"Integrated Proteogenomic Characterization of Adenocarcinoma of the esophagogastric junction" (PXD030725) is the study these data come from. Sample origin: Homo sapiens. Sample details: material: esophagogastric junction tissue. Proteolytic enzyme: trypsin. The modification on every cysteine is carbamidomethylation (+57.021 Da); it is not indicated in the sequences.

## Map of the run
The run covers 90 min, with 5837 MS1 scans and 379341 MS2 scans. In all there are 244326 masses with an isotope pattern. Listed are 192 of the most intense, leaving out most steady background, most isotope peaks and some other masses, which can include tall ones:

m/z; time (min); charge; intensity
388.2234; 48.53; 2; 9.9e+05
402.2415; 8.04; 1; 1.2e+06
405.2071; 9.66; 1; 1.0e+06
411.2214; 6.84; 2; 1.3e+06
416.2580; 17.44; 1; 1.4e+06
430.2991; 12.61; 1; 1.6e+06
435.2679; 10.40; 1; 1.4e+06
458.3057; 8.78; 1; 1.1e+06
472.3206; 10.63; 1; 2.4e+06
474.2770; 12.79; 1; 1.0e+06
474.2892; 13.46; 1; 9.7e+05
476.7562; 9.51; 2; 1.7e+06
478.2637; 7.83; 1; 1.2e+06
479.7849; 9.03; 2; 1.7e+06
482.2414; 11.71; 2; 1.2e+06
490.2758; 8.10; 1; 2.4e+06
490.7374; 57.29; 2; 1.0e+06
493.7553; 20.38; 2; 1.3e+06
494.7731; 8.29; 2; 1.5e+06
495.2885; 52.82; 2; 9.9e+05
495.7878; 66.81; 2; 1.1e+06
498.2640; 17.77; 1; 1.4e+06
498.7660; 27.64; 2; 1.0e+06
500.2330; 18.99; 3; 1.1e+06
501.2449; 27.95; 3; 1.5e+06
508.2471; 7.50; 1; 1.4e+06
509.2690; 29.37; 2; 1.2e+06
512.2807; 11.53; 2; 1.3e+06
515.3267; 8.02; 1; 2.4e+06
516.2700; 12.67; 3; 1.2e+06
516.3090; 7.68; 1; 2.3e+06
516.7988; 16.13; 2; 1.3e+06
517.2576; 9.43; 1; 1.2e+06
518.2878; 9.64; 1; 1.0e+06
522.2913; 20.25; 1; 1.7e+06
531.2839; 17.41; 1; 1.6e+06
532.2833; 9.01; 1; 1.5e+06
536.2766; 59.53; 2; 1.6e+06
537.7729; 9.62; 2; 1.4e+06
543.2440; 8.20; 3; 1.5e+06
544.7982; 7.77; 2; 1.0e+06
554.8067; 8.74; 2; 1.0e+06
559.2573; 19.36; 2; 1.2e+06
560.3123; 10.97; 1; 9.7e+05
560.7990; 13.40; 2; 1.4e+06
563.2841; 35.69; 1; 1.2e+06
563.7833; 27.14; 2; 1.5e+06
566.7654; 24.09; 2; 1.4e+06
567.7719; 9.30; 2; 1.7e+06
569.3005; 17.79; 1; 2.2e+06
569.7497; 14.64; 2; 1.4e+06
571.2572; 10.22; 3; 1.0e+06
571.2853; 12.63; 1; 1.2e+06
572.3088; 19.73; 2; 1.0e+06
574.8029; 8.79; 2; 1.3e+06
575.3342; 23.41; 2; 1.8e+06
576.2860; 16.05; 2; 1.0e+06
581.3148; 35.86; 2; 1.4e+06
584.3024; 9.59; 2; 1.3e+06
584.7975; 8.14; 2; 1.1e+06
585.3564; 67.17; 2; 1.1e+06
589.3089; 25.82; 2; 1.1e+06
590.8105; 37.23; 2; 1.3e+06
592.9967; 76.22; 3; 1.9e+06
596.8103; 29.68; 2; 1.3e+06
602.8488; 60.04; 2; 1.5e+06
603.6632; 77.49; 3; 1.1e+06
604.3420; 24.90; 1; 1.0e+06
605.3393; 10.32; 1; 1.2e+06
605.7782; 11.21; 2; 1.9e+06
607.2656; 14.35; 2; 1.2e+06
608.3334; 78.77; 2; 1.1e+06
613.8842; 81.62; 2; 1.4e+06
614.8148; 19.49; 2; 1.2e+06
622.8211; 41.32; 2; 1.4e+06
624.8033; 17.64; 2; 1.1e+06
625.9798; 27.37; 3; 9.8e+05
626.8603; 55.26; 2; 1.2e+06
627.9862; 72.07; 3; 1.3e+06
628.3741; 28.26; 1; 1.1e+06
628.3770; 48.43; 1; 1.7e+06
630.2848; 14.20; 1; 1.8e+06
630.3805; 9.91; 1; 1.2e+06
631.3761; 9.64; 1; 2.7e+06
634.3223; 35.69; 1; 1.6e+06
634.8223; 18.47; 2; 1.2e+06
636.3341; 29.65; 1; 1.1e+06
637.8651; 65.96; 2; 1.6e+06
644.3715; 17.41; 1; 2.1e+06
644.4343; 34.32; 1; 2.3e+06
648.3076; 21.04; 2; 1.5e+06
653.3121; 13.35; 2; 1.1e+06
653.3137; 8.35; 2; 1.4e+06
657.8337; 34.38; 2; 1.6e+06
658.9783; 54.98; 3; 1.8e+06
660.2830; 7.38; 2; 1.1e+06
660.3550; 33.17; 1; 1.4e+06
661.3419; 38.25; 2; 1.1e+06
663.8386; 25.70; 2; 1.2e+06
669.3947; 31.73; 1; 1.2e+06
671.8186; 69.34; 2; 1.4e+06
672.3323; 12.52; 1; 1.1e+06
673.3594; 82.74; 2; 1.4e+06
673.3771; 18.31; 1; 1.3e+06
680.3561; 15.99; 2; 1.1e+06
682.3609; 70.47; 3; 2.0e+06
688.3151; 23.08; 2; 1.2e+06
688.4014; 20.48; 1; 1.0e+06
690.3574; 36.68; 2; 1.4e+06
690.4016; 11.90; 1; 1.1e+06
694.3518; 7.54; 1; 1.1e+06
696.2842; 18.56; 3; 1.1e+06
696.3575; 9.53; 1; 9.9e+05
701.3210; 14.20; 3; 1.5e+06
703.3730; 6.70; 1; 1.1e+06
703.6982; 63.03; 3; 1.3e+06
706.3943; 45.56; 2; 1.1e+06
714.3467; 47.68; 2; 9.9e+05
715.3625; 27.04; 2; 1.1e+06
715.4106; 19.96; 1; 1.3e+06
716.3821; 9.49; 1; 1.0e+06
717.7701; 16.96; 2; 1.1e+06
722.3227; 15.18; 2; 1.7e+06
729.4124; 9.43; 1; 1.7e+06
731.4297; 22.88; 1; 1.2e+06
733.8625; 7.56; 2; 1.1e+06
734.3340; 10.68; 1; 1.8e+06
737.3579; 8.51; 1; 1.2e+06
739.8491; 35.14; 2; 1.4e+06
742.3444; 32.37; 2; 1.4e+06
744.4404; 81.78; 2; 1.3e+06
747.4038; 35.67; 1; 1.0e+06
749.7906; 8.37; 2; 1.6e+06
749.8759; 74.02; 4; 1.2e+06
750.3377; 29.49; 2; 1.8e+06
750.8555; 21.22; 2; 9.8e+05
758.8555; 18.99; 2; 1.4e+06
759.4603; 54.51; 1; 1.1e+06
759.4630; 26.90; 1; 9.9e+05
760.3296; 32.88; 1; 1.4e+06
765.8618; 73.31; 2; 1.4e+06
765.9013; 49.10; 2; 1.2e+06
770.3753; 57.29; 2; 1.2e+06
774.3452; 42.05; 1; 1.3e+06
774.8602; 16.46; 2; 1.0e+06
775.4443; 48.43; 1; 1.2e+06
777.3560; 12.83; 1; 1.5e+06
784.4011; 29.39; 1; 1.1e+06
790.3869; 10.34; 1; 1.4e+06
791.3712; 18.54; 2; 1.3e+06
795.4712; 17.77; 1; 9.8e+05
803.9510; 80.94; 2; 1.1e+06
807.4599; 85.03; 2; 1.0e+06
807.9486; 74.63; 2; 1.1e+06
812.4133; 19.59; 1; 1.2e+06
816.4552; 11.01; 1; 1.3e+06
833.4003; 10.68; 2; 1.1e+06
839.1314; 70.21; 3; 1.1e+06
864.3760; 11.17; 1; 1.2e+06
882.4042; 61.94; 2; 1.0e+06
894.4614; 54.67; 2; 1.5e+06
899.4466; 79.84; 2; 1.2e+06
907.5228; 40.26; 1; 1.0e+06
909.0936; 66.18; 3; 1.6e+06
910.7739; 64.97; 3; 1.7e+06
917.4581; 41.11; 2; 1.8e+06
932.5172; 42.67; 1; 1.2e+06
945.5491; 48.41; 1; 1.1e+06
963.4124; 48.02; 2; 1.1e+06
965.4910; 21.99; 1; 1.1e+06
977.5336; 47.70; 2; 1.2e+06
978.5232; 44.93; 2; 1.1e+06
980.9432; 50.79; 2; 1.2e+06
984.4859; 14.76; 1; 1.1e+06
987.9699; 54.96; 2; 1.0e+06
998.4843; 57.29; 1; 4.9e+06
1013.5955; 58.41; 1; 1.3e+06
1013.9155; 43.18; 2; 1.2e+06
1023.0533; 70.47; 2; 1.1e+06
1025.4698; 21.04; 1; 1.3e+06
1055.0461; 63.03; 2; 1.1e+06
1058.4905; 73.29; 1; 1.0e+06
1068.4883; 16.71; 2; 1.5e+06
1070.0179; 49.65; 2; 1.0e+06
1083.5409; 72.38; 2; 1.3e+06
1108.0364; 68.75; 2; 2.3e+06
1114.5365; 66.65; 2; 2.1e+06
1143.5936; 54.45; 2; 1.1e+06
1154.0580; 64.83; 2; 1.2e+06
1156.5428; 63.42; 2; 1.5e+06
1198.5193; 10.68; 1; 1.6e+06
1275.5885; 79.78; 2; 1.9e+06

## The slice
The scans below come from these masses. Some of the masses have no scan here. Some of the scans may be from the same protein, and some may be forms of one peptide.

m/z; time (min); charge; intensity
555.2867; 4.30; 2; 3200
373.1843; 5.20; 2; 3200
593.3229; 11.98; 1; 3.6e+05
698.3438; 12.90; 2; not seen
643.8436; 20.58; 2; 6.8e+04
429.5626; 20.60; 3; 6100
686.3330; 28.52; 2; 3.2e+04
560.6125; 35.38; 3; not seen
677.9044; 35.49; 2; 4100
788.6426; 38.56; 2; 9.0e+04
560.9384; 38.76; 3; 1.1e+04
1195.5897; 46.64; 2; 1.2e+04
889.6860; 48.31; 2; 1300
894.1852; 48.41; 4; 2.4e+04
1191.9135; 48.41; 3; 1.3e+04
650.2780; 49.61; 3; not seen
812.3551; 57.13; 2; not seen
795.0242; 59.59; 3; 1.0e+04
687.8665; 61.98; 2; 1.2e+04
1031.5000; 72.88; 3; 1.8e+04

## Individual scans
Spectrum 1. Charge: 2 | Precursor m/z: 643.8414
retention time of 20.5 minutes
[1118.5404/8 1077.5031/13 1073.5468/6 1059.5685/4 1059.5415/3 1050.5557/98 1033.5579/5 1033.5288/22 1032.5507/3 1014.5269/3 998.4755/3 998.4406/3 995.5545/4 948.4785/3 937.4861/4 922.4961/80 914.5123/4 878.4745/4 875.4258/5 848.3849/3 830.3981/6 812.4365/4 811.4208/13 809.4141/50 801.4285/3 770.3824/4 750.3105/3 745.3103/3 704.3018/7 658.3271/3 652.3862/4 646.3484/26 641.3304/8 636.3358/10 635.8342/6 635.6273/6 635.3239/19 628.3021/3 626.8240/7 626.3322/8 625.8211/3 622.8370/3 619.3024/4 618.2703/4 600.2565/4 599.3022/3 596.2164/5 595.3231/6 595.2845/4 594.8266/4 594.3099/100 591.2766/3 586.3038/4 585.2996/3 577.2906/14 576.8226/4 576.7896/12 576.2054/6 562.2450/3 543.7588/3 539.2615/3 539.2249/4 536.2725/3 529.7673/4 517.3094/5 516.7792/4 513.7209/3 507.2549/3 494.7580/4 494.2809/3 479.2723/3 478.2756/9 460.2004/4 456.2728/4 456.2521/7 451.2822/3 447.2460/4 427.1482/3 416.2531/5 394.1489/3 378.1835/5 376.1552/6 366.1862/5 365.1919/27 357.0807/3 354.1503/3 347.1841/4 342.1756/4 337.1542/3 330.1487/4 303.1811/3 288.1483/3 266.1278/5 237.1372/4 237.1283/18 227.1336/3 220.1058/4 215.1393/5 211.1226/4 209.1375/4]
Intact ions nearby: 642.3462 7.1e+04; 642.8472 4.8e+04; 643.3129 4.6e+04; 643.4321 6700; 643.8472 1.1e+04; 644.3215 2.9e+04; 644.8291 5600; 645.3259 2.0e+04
Sequences that fit:
1) VHQLYETIQR	very strong
From: Dynactin subunit 2 (DCTN2, Q13561)
Peak assignments: 594.3099 -> y9++, 1050.5557 -> y8+, 922.4961 -> y7+, 809.4141 -> y6+, 365.1919 -> b3+, 646.3484 -> y5+, 1033.5288 -> y8-NH3+, 478.2756 -> b4+, 215.1393 -> int TI, 517.3094 -> y4+, 237.1372 -> b2+, 770.3824 -> b6+, 347.1841 -> b3-H2O+, 209.1375 -> a2+, 516.7792 -> y8-H2O++, 1032.5507 -> y8-H2O+, 585.2996 -> y9-H2O++

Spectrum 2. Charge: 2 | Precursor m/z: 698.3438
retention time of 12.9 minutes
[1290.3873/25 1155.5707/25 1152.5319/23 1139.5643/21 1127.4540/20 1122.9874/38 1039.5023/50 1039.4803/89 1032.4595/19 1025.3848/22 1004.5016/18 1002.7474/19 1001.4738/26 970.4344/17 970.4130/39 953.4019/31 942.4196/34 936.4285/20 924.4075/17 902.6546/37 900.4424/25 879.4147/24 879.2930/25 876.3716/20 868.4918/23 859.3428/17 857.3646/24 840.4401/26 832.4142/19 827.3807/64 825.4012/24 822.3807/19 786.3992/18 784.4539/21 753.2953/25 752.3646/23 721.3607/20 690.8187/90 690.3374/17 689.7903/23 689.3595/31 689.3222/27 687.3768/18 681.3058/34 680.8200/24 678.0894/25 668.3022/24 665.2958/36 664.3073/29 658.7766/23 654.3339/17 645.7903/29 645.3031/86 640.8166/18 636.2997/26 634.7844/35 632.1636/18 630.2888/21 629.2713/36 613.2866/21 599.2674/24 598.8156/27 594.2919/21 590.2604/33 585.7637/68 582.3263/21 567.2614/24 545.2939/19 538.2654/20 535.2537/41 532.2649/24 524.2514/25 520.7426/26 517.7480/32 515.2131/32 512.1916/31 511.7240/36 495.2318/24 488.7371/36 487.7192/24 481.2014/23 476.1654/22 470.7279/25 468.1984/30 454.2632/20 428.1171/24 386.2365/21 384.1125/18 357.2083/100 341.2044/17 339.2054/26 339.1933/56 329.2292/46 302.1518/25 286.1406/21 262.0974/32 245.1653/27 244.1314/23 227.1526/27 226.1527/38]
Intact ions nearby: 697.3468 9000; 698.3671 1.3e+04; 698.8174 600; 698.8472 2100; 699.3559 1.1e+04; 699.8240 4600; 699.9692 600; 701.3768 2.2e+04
Sequences that fit:
1) DKLPQSQLSHQD	very weak
From: Ribosomal protein S6 kinase alpha-1 (RPS6KA1, Q15418), if the peptide is right
Peak assignments: 357.2083 -> b3+, 1039.4803 -> y9+, 511.7240 -> y9-NH3++, 942.4196 -> y8+, 262.0974 -> y2+, 339.2054 -> b3-H2O+, 599.2674 -> y5+, 244.1314 -> b2+, 582.3263 -> b5+, 454.2632 -> b4+, 640.8166 -> y11++, 924.4075 -> y8-H2O+

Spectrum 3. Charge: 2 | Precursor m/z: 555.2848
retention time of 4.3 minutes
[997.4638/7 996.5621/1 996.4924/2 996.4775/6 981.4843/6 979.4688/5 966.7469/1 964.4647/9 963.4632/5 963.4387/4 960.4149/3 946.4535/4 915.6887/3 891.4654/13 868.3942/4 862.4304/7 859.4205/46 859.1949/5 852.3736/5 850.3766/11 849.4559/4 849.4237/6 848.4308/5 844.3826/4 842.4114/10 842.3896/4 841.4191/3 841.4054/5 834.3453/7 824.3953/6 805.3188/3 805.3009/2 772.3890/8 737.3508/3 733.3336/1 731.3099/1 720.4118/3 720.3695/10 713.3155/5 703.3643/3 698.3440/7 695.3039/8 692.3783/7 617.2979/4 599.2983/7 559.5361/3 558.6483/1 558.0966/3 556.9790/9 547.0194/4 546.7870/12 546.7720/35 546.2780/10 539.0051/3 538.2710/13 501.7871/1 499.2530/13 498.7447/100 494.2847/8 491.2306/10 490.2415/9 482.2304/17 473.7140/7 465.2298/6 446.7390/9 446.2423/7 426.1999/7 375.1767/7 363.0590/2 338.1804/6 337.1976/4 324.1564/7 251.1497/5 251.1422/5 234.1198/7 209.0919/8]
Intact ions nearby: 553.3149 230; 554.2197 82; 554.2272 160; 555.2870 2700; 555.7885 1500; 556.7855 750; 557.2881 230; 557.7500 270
Sequences that fit:
1) LHSRPEQDK	very strong
From: Dynactin subunit 2 (DCTN2, Q13561)
Peak assignments: 498.7447 -> y8++, 859.4205 -> y7+, 546.7720 -> precursor-NH3++, 482.2304 -> b8++, 720.3695 -> b6+, 546.2780 -> precursor-H2O++, 490.2415 -> y8-NH3++, 494.2847 -> b4+, 772.3890 -> y6+, 473.7140 -> b8-NH3++, 692.3783 -> a6+, 338.1804 -> b3+, 848.4308 -> b7+, 963.4632 -> b8+, 251.1497 -> b2+, 979.4688 -> y8-NH3+, 842.3896 -> y7-NH3+, 946.4535 -> b8-NH3+, 703.3643 -> b6-NH3+, 841.4191 -> y7-H2O+, 996.4924 -> y8+

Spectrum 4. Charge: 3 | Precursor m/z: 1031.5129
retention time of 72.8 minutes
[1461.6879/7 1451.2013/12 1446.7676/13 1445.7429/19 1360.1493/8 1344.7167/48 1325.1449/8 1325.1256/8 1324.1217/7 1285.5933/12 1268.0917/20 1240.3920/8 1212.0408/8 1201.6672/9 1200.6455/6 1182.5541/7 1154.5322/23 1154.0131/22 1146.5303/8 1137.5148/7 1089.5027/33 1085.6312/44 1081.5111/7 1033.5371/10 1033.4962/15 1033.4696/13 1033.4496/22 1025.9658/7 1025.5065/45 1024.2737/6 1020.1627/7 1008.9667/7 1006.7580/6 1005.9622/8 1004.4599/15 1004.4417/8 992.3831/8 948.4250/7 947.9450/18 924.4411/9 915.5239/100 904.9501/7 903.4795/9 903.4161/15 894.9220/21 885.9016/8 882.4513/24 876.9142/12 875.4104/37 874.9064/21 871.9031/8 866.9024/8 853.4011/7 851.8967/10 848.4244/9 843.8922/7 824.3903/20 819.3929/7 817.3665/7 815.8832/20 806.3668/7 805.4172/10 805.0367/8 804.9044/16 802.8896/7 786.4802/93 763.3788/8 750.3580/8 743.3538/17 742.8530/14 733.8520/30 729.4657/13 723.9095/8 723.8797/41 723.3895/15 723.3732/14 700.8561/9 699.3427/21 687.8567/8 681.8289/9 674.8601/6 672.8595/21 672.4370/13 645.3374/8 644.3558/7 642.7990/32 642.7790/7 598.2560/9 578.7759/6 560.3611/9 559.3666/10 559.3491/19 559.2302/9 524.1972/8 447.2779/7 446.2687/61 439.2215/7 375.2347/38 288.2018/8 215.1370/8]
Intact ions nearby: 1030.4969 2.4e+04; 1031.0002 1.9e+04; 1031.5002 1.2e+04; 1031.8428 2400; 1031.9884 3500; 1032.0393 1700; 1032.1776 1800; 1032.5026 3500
Sequences that fit:
1) ALGGHMTTLSGEEISYTGSDGIEGGLLASIR	very strong
From: Golgi-resident adenosine 3',5'-bisphosphate 3'-phosphatase (BPNT2, Q9NX62)
Peak assignments: 915.5239 -> y9+, 786.4802 -> y8+, 446.2687 -> y4+, 1344.7167 -> y14+, 1025.5065 -> precursor-H2O+++, 1085.6312 -> y11+, 375.2347 -> y3+, 875.4104 -> b17++ iso1, 1089.5027 -> b22++, 642.7990 -> b13++, 733.8520 -> b15-H2O++, 882.4513 -> b9+, 1154.0131 -> b23++, 672.8595 -> y14++, 874.9064 -> b17++, 699.3427 -> b14++, 824.3903 -> b16++, 559.3491 -> y5+, 1445.7429 -> y15+, 743.3538 -> b15++ iso1, 804.9044 -> y16++, 903.4161 -> b18++, 1004.4599 -> b20++, 723.3895 -> y15++, 742.8530 -> b15++, 729.4657 -> y7+, 672.4370 -> y6+, 848.4244 -> y17++, 288.2018 -> y2+, 215.1370 -> int TL, 1182.5541 -> b24++, 644.3558 -> y13++, 1137.5148 -> b12-H2O+, 1324.1217 -> b27++, 1200.6455 -> y12+

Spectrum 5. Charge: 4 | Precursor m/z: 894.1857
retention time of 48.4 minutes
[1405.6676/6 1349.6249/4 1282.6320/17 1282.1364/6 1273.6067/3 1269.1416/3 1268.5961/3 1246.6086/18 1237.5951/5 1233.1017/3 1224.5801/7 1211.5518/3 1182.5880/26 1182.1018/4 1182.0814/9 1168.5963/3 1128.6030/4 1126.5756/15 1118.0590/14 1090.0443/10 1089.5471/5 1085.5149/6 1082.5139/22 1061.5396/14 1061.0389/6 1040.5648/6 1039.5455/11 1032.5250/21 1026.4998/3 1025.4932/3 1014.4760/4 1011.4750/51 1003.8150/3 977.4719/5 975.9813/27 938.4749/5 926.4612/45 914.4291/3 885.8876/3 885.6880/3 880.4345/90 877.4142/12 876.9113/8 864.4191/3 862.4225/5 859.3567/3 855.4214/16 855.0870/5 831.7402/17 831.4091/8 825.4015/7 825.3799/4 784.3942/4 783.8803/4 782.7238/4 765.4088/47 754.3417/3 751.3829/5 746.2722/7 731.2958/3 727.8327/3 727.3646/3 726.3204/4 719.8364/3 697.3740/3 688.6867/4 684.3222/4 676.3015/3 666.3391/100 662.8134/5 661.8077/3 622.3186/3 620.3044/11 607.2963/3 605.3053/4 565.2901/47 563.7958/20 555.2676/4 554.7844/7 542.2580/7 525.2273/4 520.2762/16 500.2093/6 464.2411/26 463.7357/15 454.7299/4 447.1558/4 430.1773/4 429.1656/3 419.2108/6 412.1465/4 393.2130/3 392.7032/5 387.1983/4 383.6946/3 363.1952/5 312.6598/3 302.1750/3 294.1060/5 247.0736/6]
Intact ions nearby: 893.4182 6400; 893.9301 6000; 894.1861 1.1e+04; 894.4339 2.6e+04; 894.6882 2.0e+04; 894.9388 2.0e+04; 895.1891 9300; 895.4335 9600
Sequences that fit:
1) TERPVNSAALSPNYDHVVLGGGQEAMDVTTTSTR	very strong
From: Eukaryotic translation initiation factor 3 subunit I (EIF3I, Q13347)
Peak assignments: 666.3391 -> y6+, 880.4345 -> y8+, 1011.4750 -> y9+, 565.2901 -> y5+, 765.4088 -> y7+, 926.4612 -> b9+, 975.9813 -> b18++, 464.2411 -> y4+, 1082.5139 -> y10+, 1032.5250 -> b19++, 563.7958 -> b11++, 1246.6086 -> b24++, 831.7402 -> b24+++ iso1, 520.2762 -> b10++, 855.4214 -> b8+, 463.7357 -> b9++, 1126.5756 -> b11+, 1118.0590 -> b22++, 877.4142 -> b16++ iso1, 1039.5455 -> b10+, 1090.0443 -> b21++ iso1, 1182.0814 -> b23++, 831.4091 -> b24+++, 876.9113 -> b16++, 554.7844 -> b11-H2O++, 1224.5801 -> y23++, 247.0736 -> int MD, 419.2108 -> b8-H2O++, 1282.1364 -> b25++, 1061.0389 -> b20++, 1089.5471 -> b21++, 363.1952 -> y3+, 392.7032 -> b7++, 862.4225 -> y8-H2O+, 1237.5951 -> b24-H2O++, 855.0870 -> b25+++, 454.7299 -> b9-H2O++, 784.3942 -> b7+, 447.1558 -> int EAMD, 387.1983 -> b3+, 726.3204 -> int PNYDHV, 688.6867 -> b19+++, 1211.5518 -> y11+, 1003.8150 -> b29+++, 383.6946 -> b7-H2O++, 1273.6067 -> b25-NH3++

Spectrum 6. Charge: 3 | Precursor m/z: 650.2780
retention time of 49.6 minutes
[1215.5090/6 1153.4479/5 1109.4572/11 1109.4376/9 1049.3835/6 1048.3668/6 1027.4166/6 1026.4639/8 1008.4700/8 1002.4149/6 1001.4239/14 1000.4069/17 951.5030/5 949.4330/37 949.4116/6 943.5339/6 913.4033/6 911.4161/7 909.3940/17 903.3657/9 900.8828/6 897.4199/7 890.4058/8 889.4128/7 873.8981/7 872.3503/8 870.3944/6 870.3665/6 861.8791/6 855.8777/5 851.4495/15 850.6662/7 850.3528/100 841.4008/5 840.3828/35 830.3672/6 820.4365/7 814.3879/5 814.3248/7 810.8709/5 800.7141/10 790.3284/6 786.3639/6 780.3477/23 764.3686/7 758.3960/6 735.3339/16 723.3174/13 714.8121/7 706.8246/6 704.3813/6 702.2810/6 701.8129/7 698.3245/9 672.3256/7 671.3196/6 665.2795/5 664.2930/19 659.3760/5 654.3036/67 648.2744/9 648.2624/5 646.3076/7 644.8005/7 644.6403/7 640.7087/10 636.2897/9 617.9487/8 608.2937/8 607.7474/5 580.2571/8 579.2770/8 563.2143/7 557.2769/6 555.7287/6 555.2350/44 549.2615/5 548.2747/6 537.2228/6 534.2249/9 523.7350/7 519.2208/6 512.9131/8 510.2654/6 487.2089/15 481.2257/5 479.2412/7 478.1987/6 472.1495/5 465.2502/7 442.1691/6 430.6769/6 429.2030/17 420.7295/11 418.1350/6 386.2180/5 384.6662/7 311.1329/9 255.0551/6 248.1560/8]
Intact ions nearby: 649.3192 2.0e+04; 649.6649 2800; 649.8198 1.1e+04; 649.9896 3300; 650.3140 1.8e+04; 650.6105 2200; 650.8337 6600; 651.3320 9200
Sequences that fit:
1) MGHTGAVWCVDADWDTK	very strong
From: Eukaryotic translation initiation factor 3 subunit I (EIF3I, Q13347)
Peak assignments: 850.3528 -> y7+, 654.3036 -> b7+, 555.2350 -> b6+, 949.4330 -> y8+, 840.3828 -> b8+, 664.2930 -> y5+, 1000.4069 -> b9+, 909.3940 -> y16++, 735.3339 -> y6+, 1109.4572 -> y9+, 648.2744 -> y10++, 636.2897 -> b7-H2O+, 248.1560 -> y2+, 537.2228 -> b6-H2O+, 900.8828 -> y16-NH3++, 607.7474 -> b11++, 549.2615 -> y4+

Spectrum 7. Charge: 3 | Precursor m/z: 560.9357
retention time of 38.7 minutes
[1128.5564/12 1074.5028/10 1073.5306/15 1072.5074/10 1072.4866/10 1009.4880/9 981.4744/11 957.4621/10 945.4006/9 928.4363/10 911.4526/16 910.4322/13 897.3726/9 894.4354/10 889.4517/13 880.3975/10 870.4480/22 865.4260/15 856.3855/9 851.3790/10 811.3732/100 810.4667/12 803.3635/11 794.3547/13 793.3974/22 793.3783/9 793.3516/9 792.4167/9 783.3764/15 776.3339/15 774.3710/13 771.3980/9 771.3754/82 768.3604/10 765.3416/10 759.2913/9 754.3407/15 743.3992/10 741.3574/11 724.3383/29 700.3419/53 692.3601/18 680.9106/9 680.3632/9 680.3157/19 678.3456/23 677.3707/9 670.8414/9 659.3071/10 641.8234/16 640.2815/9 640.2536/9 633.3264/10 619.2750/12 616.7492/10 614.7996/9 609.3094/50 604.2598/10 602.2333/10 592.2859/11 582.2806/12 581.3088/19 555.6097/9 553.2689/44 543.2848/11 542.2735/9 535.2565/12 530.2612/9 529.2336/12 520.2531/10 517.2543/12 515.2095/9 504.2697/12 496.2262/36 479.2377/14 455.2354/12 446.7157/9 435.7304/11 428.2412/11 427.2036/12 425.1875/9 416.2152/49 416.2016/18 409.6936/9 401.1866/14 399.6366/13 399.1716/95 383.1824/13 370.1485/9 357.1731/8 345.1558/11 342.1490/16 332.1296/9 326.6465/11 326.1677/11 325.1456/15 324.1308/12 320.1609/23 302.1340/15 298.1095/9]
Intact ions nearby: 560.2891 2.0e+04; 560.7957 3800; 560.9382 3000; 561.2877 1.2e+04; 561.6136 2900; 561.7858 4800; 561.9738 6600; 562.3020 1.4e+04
Sequences that fit:
1) GHFGPIN[Deamidated]SVAFHPDGK	very strong
From: Eukaryotic translation initiation factor 3 subunit I (EIF3I, Q13347)
Peak assignments: 811.3732 -> b8+, 399.1716 -> b4+, 771.3754 -> y7+, 700.3419 -> y6+, 609.3094 -> b6+, 416.2152 -> y4+, 553.2689 -> y5+, 496.2262 -> b5+, 724.3383 -> b7+, 870.4480 -> y8+, 641.8234 -> y12++, 302.1340 -> y3-NH3+, 783.3764 -> a8+, 754.3407 -> y7-NH3+, 479.2377 -> y9++, 910.4322 -> b9+, 794.3547 -> b8-NH3+, 455.2354 -> int VAFH, 535.2565 -> y5-H2O+, 1128.5564 -> b11+, 326.1677 -> int PIN[Deamidated], 435.7304 -> y8++, 981.4744 -> b10+, 957.4621 -> y9+, 1072.5074 -> y10+, 793.3516 -> b8-H2O+, 446.7157 -> b9-H2O++

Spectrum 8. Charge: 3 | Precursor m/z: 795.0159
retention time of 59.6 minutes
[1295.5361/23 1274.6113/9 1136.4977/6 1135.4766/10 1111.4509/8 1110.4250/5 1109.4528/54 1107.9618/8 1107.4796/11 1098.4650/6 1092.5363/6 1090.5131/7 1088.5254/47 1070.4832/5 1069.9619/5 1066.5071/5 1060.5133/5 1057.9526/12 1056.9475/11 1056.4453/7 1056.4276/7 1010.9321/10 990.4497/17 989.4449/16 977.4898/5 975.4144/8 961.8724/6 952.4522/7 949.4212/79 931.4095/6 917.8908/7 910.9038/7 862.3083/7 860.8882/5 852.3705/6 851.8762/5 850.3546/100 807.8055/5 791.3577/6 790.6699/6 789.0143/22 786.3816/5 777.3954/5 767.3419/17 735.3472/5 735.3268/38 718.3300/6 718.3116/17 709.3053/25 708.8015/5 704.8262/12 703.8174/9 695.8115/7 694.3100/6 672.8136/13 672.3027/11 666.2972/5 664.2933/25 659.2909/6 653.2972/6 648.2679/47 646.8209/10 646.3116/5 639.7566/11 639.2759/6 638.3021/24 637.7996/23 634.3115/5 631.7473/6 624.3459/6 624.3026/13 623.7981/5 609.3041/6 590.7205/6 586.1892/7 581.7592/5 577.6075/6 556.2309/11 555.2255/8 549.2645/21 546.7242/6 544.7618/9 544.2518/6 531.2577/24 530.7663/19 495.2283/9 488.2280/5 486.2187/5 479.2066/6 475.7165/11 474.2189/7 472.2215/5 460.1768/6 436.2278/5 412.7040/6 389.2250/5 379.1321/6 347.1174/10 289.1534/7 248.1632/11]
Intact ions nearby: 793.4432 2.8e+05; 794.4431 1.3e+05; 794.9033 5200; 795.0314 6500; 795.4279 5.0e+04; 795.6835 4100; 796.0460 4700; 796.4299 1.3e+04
Against scan 6, this peptide measures about 434.21 Da heavier. Recurring here: that scan's y2+, y4+, y5+, y6+, y7+, y8+, y9+ and y10++. Shifted by that mass: scan 6's b6+ to 989.4449 (b10+ here), b7+ to 1088.5254 (b11+ here), b8+ to 1274.6113 (b12+ here).
Sequences that fit:
1) LGTYMGHTGAVWCVDADWDTK	very strong
From: Eukaryotic translation initiation factor 3 subunit I (EIF3I, Q13347)
Peak assignments: 850.3546 -> y7+, 949.4212 -> y8+, 1109.4528 -> y9+, 648.2679 -> y10++, 1088.5254 -> b11+, 735.3268 -> y6+, 664.2933 -> y5+, 531.2577 -> y4-H2O+, 638.3021 -> b12++ iso1, 637.7996 -> b12++, 1295.5361 -> y10+, 789.0143 -> precursor-H2O+++, 549.2645 -> y4+, 718.3116 -> y6-NH3+, 767.3419 -> b14++, 990.4497 -> b10+ iso1, 989.4449 -> b10+, 248.1632 -> y2+, 1056.9475 -> y18++ iso1, 639.7566 -> y10-NH3++, 347.1174 -> int WC, 1135.4766 -> y20++, 1010.9321 -> b18++, 495.2283 -> b10++, 544.7618 -> b11++, 1274.6113 -> b12+, 555.2255 -> y9++, 1056.4453 -> y18++, 917.8908 -> b17++, 546.7242 -> y9-NH3++, 1098.4650 -> y19-NH3++, 931.4095 -> y8-H2O+, 1060.5133 -> a11+, 486.2187 -> b10-H2O++, 708.8015 -> b13-H2O++

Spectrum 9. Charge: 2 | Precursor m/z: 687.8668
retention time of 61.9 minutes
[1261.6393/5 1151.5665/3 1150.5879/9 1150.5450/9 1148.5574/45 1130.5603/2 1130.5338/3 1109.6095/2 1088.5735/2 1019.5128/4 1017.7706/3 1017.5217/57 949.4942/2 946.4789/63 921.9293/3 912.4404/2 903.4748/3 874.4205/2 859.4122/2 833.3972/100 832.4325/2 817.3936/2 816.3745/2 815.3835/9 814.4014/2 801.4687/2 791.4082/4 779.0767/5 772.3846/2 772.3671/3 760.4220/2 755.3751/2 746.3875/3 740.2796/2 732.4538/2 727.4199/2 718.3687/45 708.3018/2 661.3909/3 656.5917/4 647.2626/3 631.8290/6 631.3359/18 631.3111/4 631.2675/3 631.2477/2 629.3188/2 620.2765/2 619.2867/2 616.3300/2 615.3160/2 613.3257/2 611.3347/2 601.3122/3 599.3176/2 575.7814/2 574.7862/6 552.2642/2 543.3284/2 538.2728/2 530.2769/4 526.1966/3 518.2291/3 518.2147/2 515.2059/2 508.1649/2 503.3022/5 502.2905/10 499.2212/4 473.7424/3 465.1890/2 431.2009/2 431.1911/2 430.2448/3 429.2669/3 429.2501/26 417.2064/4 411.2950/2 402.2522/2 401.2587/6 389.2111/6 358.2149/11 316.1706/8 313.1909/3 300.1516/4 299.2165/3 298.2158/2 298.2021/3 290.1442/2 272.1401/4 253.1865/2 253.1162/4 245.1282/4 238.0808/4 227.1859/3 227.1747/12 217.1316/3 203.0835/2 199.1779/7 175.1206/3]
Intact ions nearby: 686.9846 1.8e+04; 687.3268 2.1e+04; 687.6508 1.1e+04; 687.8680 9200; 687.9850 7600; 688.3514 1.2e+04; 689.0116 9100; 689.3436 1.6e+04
Sequences that fit:
1) ILMAIDSELVDR	very strong
From: Exportin-T (XPOT, O43592)
Peak assignments: 833.3972 -> y7+, 946.4789 -> y8+, 1017.5217 -> y9+, 718.3687 -> y6+, 1148.5574 -> y10+, 429.2501 -> b4+, 631.3359 -> y5+, 227.1747 -> b2+, 358.2149 -> b3+, 502.2905 -> y4+, 815.3835 -> y7-H2O+, 199.1779 -> a2+, 574.7862 -> y10++, 389.2111 -> y3+, 401.2587 -> a4+, 1261.6393 -> y11+, 245.1282 -> int LM, 300.1516 -> int AID, 417.2064 -> y7++, 473.7424 -> y8++, 1130.5338 -> y10-H2O+, 175.1206 -> y1+, 290.1442 -> y2+, 203.0835 -> int MA, 431.1911 -> int MAID, 816.3745 -> y7-NH3+, 613.3257 -> y5-H2O+

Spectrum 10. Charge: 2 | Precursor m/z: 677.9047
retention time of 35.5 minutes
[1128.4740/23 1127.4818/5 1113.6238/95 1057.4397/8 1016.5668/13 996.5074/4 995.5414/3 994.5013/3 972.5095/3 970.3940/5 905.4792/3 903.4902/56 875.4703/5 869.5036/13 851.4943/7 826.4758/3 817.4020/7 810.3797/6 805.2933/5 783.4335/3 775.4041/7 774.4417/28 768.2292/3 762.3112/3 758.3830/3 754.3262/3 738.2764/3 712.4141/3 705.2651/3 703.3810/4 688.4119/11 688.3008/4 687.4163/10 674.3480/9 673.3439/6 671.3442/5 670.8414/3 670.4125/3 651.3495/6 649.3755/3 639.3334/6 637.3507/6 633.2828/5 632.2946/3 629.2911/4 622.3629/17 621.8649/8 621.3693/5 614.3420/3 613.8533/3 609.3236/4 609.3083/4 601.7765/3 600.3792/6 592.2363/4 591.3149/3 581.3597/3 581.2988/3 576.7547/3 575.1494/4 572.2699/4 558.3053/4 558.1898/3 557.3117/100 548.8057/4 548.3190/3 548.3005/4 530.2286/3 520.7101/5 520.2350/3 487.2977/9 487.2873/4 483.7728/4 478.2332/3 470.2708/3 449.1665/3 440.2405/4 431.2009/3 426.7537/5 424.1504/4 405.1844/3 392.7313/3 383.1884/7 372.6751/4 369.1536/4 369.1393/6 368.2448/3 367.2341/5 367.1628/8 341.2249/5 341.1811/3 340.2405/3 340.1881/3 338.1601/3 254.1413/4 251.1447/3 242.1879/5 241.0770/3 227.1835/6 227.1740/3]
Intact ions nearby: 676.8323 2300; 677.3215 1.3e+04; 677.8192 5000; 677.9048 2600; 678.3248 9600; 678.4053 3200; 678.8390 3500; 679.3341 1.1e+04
Sequences that fit:
1) LKPIESSILAQR	very strong
From: Ribosomal protein S6 kinase alpha-1 (RPS6KA1, Q15418)
Peak assignments: 557.3117 -> y10++, 1113.6238 -> y10+, 903.4902 -> y8+, 774.4417 -> y7+, 1016.5668 -> y9+, 687.4163 -> y6+, 487.2977 -> y4+, 851.4943 -> b8-NH3+, 600.3792 -> y5+, 621.3693 -> y11++, 242.1879 -> b2+, 548.8057 -> y10-NH3++, 470.2708 -> y4-NH3+, 340.1881 -> int PIE, 227.1740 -> int IL, 581.3597 -> b5+, 548.3190 -> y10-H2O++

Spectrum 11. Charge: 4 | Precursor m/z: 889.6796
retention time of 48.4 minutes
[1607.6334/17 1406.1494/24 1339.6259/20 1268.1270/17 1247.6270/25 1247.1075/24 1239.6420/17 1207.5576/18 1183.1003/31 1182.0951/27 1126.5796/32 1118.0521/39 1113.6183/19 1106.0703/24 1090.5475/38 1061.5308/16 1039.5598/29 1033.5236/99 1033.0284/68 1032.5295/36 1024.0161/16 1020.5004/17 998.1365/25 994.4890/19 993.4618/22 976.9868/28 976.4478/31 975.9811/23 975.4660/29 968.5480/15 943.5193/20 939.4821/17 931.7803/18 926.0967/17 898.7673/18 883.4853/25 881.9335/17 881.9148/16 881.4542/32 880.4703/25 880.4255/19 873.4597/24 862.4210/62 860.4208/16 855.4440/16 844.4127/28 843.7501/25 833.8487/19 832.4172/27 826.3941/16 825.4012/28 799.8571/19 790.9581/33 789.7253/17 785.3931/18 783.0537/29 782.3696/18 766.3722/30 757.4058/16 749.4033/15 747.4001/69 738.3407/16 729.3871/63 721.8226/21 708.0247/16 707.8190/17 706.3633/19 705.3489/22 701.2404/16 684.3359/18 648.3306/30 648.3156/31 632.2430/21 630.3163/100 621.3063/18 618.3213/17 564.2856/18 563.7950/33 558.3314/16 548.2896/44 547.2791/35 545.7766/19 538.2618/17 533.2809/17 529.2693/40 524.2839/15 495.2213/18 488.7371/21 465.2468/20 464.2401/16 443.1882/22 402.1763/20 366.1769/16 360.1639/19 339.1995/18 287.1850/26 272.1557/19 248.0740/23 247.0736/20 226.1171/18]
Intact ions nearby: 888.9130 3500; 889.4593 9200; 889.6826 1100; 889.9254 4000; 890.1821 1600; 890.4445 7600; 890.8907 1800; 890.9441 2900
Sequences that fit:
1) TERPVNSAALSPNYDHVVLGGGQEAMDVTT[Dehydrated]TSTR	very weak
2) TERPVNSAALSPNYDHVVLGGGQEAMDVTTT[Dehydrated]STR	very weak
3) TERPVNSAALSPNYDHVVLGGGQEAMDVTTTST[Dehydrated]R	very weak
Localization is not certain.
From: Eukaryotic translation initiation factor 3 subunit I (EIF3I, Q13347), if the peptide is right
Peak assignments (first sequence): 630.3163 -> y6-H2O+, 1033.5236 -> b19++ iso2, 747.4001 -> y7+, 1033.0284 -> b19++ iso1, 729.3871 -> y7-H2O+, 862.4210 -> y8+, 529.2693 -> y5-H2O+, 1118.0521 -> b22++, 1032.5295 -> b19++, 547.2791 -> y5+, 563.7950 -> b11++, 1126.5796 -> b11+, 976.4478 -> y9-NH3+, 648.3306 -> y6+, 766.3722 -> b7-H2O+, 975.4660 -> y9-H2O+, 1039.5598 -> b10+, 844.4127 -> y8-H2O+, 1182.0951 -> b23++, 975.9811 -> b18++, 993.4618 -> y9+, 898.7673 -> b26+++, 464.2401 -> y4+, 855.4440 -> b8+, 1024.0161 -> b19-NH3++

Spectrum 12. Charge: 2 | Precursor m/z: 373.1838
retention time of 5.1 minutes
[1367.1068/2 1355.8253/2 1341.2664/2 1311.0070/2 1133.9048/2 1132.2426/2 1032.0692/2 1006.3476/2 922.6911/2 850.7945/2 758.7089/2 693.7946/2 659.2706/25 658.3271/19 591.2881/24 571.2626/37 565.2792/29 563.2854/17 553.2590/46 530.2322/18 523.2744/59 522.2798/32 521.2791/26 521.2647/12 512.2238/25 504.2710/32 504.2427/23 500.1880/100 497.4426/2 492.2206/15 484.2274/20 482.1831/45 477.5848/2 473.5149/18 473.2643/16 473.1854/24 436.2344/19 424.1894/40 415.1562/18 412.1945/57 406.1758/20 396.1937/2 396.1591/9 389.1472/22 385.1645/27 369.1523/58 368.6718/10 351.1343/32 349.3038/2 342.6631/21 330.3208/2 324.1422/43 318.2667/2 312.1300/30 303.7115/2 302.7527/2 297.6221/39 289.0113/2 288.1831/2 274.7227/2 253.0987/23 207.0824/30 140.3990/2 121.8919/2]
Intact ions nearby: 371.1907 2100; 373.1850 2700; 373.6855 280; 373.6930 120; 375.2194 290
Sequences that fit:
1) SHSGMVK	strong
From: Golgi-resident adenosine 3',5'-bisphosphate 3'-phosphatase (BPNT2, Q9NX62)
Peak assignments: 500.1880 -> b5+, 369.1523 -> b4+, 482.1831 -> b5-H2O+, 351.1343 -> b4-H2O+, 312.1300 -> b3+, 521.2791 -> y5+, 504.2427 -> y5-NH3+, 658.3271 -> y6+

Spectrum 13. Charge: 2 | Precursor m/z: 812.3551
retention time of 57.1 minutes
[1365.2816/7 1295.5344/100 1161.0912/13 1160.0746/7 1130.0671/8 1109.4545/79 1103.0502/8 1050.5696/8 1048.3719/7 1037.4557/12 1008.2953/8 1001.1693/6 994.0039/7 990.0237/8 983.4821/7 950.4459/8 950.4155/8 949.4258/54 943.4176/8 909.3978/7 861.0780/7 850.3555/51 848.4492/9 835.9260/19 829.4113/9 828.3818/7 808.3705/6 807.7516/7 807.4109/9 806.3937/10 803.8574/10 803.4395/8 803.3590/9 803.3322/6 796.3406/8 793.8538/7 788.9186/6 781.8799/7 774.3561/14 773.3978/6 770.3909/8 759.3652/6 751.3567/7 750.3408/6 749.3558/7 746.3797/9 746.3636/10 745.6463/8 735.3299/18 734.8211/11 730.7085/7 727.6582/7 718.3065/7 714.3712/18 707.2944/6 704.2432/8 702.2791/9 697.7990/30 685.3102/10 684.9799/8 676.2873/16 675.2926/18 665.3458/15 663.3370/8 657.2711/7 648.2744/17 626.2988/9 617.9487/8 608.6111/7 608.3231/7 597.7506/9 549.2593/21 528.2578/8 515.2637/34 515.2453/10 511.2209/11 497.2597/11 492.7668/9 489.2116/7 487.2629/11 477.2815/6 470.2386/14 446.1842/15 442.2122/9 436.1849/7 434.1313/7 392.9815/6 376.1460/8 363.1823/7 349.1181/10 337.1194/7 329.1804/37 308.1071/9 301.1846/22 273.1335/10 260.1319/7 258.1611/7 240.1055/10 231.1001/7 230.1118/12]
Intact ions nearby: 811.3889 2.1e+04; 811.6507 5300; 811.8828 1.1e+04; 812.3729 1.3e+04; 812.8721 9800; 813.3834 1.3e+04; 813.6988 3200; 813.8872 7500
Against scan 6, this peptide measures about 325.12 Da lighter. Shared peaks include scan 6's y4+, y6+, y7+, y8+, y9+ and y10++. Moved by the same mass: scan 6's b6+ to 230.1118 (b3+ here), b7+ to 329.1804 (b4+ here), b8+ to 515.2637 (b5+ here), b9+ to 675.2926 (b6+ here).
Sequences that fit:
1) TGAVWCVDADWDTK	very strong
From: Eukaryotic translation initiation factor 3 subunit I (EIF3I, Q13347)
Peak assignments: 1295.5344 -> y10+, 1109.4545 -> y9+, 949.4258 -> y8+, 850.3555 -> y7+, 329.1804 -> b4+, 515.2637 -> b5+, 697.7990 -> y11++, 301.1846 -> a4+, 549.2593 -> y4+, 675.2926 -> b6+, 735.3299 -> y6+, 648.2744 -> y10++, 446.1842 -> int VWC, 774.3561 -> b7+, 230.1118 -> b3+, 487.2629 -> a5+, 497.2597 -> b5-H2O+, 803.8574 -> precursor-NH3++, 746.3636 -> a7+, 803.3590 -> precursor-H2O++, 363.1823 -> y3+, 718.3065 -> y6-NH3+, 657.2711 -> b6-H2O+

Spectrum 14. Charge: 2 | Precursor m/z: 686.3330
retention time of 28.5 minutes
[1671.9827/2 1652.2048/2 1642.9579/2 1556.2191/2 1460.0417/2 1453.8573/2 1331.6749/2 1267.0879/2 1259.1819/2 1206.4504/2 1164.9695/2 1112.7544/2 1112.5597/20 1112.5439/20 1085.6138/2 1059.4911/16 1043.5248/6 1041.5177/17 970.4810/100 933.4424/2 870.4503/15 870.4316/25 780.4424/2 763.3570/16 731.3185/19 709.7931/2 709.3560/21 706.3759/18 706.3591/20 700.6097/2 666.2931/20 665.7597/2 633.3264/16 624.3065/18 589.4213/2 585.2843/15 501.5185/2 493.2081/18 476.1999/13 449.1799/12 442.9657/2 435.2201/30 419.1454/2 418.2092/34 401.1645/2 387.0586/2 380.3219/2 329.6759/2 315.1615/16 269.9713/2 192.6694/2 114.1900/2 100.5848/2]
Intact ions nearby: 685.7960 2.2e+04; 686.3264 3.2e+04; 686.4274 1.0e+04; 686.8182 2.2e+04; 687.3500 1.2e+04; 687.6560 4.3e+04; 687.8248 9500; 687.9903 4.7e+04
Sequences that fit:
1) GAMAATYSALNSSK	weak
From: Ribosomal protein S6 kinase alpha-1 (RPS6KA1, Q15418), if the peptide is right
Peak assignments: 970.4810 -> y9+, 435.2201 -> y4+, 1112.5597 -> y11+, 666.2931 -> b7+, 706.3759 -> y7+, 1041.5177 -> y10+

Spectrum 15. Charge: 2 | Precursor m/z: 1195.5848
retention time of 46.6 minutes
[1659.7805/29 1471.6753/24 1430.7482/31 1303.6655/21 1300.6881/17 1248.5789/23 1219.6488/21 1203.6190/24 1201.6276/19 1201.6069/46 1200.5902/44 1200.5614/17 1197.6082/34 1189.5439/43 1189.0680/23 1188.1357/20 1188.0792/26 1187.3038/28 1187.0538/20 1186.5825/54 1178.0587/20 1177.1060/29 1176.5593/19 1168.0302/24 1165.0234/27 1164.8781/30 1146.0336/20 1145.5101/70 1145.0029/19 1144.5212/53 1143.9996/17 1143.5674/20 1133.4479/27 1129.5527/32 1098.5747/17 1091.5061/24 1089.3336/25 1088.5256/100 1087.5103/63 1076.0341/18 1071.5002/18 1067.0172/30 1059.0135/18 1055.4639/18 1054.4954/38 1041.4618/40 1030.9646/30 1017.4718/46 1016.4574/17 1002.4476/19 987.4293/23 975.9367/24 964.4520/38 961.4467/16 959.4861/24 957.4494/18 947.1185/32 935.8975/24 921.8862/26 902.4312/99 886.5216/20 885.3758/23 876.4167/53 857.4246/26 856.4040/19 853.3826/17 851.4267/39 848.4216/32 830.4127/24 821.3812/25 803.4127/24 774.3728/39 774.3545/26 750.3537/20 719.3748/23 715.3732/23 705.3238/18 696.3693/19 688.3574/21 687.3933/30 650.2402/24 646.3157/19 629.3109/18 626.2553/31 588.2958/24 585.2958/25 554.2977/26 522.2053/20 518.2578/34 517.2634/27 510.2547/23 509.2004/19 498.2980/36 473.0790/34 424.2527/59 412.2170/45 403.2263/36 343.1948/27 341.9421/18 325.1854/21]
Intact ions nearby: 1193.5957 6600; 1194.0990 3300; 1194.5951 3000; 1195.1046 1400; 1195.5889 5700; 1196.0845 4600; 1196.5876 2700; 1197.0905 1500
Sequences that fit:
1) LQTVTGSGMSEVIANQGAENVER	strong
From: Exportin-T (XPOT, O43592)
Peak assignments: 902.4312 -> y8+, 1087.5103 -> y10+, 424.2527 -> b4-H2O+, 1186.5825 -> precursor-H2O++, 1200.5902 -> y11+, 774.3728 -> y7+, 403.2263 -> y3+, 343.1948 -> b3+, 517.2634 -> y4+, 857.4246 -> b9-H2O+, 1091.5061 -> b11+, 1303.6655 -> b13+, 325.1854 -> b3-H2O+, 1187.0538 -> precursor-NH3++, 646.3157 -> y5+, 1016.4574 -> y9+

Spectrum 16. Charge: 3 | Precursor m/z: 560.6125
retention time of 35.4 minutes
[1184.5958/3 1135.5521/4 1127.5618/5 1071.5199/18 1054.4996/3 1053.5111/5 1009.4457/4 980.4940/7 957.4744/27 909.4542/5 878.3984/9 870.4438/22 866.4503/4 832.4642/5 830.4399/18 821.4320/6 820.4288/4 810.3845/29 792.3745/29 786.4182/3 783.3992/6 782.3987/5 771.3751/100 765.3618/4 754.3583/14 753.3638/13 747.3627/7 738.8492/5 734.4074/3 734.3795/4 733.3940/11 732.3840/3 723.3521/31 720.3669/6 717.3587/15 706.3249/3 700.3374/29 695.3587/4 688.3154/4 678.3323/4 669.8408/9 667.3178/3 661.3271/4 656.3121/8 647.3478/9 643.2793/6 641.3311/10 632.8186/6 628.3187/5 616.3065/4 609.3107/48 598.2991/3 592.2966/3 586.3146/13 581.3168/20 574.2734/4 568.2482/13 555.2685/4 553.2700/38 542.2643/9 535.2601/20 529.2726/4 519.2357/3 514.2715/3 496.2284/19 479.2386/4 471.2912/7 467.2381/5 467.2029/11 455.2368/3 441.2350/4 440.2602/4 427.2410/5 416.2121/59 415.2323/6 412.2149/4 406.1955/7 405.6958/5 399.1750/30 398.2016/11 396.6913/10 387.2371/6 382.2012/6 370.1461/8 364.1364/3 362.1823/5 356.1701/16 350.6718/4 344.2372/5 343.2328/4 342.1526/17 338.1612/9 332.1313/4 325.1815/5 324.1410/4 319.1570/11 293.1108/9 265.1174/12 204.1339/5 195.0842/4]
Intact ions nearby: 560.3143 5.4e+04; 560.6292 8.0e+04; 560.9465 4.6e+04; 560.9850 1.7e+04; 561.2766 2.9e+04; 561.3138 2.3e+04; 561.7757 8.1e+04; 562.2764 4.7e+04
Relative to scan 7, this peptide measures about 0.97 Da lighter. Recurring here: that scan's b6+, y4+, y5+, y6+, y7+, y8+, y9+ and y9++. Moved by the same mass: that scan's b7+ to 723.3521, b8+ to 810.3845, b9+ to 909.4542, b10+ to 980.4940, b11+ to 1127.5618.
Sequences that fit:
1) GHFGPINSVAFHPDGK	very strong
From: Eukaryotic translation initiation factor 3 subunit I (EIF3I, Q13347)
Peak assignments: 771.3751 -> y7+, 416.2121 -> y4+, 609.3107 -> b6+, 553.2700 -> y5+, 723.3521 -> b7+, 399.1750 -> b4+, 792.3745 -> b8-H2O+, 810.3845 -> b8+, 700.3374 -> y6+, 957.4744 -> y9+, 870.4438 -> y8+, 581.3168 -> a6+, 535.2601 -> y5-H2O+, 496.2284 -> b5+, 1071.5199 -> y10+, 342.1526 -> b3+, 356.1701 -> int AFH, 754.3583 -> y7-NH3+, 753.3638 -> y7-H2O+, 319.1570 -> y3+, 398.2016 -> y4-H2O+, 641.3311 -> y12++, 396.6913 -> b8-H2O++, 669.8408 -> y13++, 980.4940 -> b10+, 632.8186 -> b12++, 415.2323 -> int FGPI, 1053.5111 -> y10-H2O+, 909.4542 -> b9+, 204.1339 -> y2+, 405.6958 -> b8++, 1127.5618 -> b11+, 738.8492 -> b14++, 362.1823 -> b7++, 695.3587 -> a7+, 412.2149 -> int PINS, 661.3271 -> y13-NH3++, 195.0842 -> b2+, 324.1410 -> b3-H2O+, 734.3795 -> y14-H2O++, 350.6718 -> y6++, 479.2386 -> y9++, 1184.5958 -> y11+, 706.3249 -> b7-NH3+, 1054.4996 -> y10-NH3+, 455.2368 -> b9++

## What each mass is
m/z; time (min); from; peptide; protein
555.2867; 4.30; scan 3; LHSRPEQDK; DCTN2
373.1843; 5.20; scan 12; SHSGMVK; BPNT2
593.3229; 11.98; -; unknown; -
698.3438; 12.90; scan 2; DKLPQSQLSHQD (only a guess); RPS6KA1, if the peptide is right
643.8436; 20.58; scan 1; VHQLYETIQR; DCTN2
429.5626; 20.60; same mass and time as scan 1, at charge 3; VHQLYETIQR; DCTN2
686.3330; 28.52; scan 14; GAMAATYSALNSSK (uncertain); RPS6KA1, if the peptide is right
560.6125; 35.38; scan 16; GHFGPINSVAFHPDGK; EIF3I
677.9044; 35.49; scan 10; LKPIESSILAQR; RPS6KA1
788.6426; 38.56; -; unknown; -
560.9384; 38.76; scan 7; GHFGPIN[Deamidated]SVAFHPDGK; EIF3I
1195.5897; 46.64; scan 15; LQTVTGSGMSEVIANQGAENVER; XPOT
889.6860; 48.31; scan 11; TERPVNSAALSPNYDHVVLGGGQEAMDVTT[Dehydrated]TSTR (only a guess); EIF3I, if the peptide is right
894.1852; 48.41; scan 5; TERPVNSAALSPNYDHVVLGGGQEAMDVTTTSTR; EIF3I
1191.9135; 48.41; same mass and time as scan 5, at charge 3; TERPVNSAALSPNYDHVVLGGGQEAMDVTTTSTR; EIF3I
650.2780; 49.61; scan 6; MGHTGAVWCVDADWDTK; EIF3I
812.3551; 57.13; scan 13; TGAVWCVDADWDTK; EIF3I
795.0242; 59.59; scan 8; LGTYMGHTGAVWCVDADWDTK; EIF3I
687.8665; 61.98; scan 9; ILMAIDSELVDR; XPOT
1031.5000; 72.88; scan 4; ALGGHMTTLSGEEISYTGSDGIEGGLLASIR; BPNT2

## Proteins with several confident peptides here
- Scans 1 and 3: 2 peptides of Dynactin subunit 2 (DCTN2, Q13561). These scans cover residues 209-217 and 309-318 of its 401 residues.
- Scans 4 and 12: 2 peptides of Golgi-resident adenosine 3',5'-bisphosphate 3'-phosphatase (BPNT2, Q9NX62). These scans cover residues 244-250 and 310-340 of its 359 residues.
- Scans 5, 6, 7, 8, 13 and 16: 5 peptides of Eukaryotic translation initiation factor 3 subunit I (EIF3I, Q13347). These scans cover residues 45-65, 228-261 and 283-298 of its 325 residues. Scan 11 may belong here too.
- Scans 9 and 15: 2 peptides of Exportin-T (XPOT, O43592). These scans cover residues 145-156 and 802-824 of its 962 residues.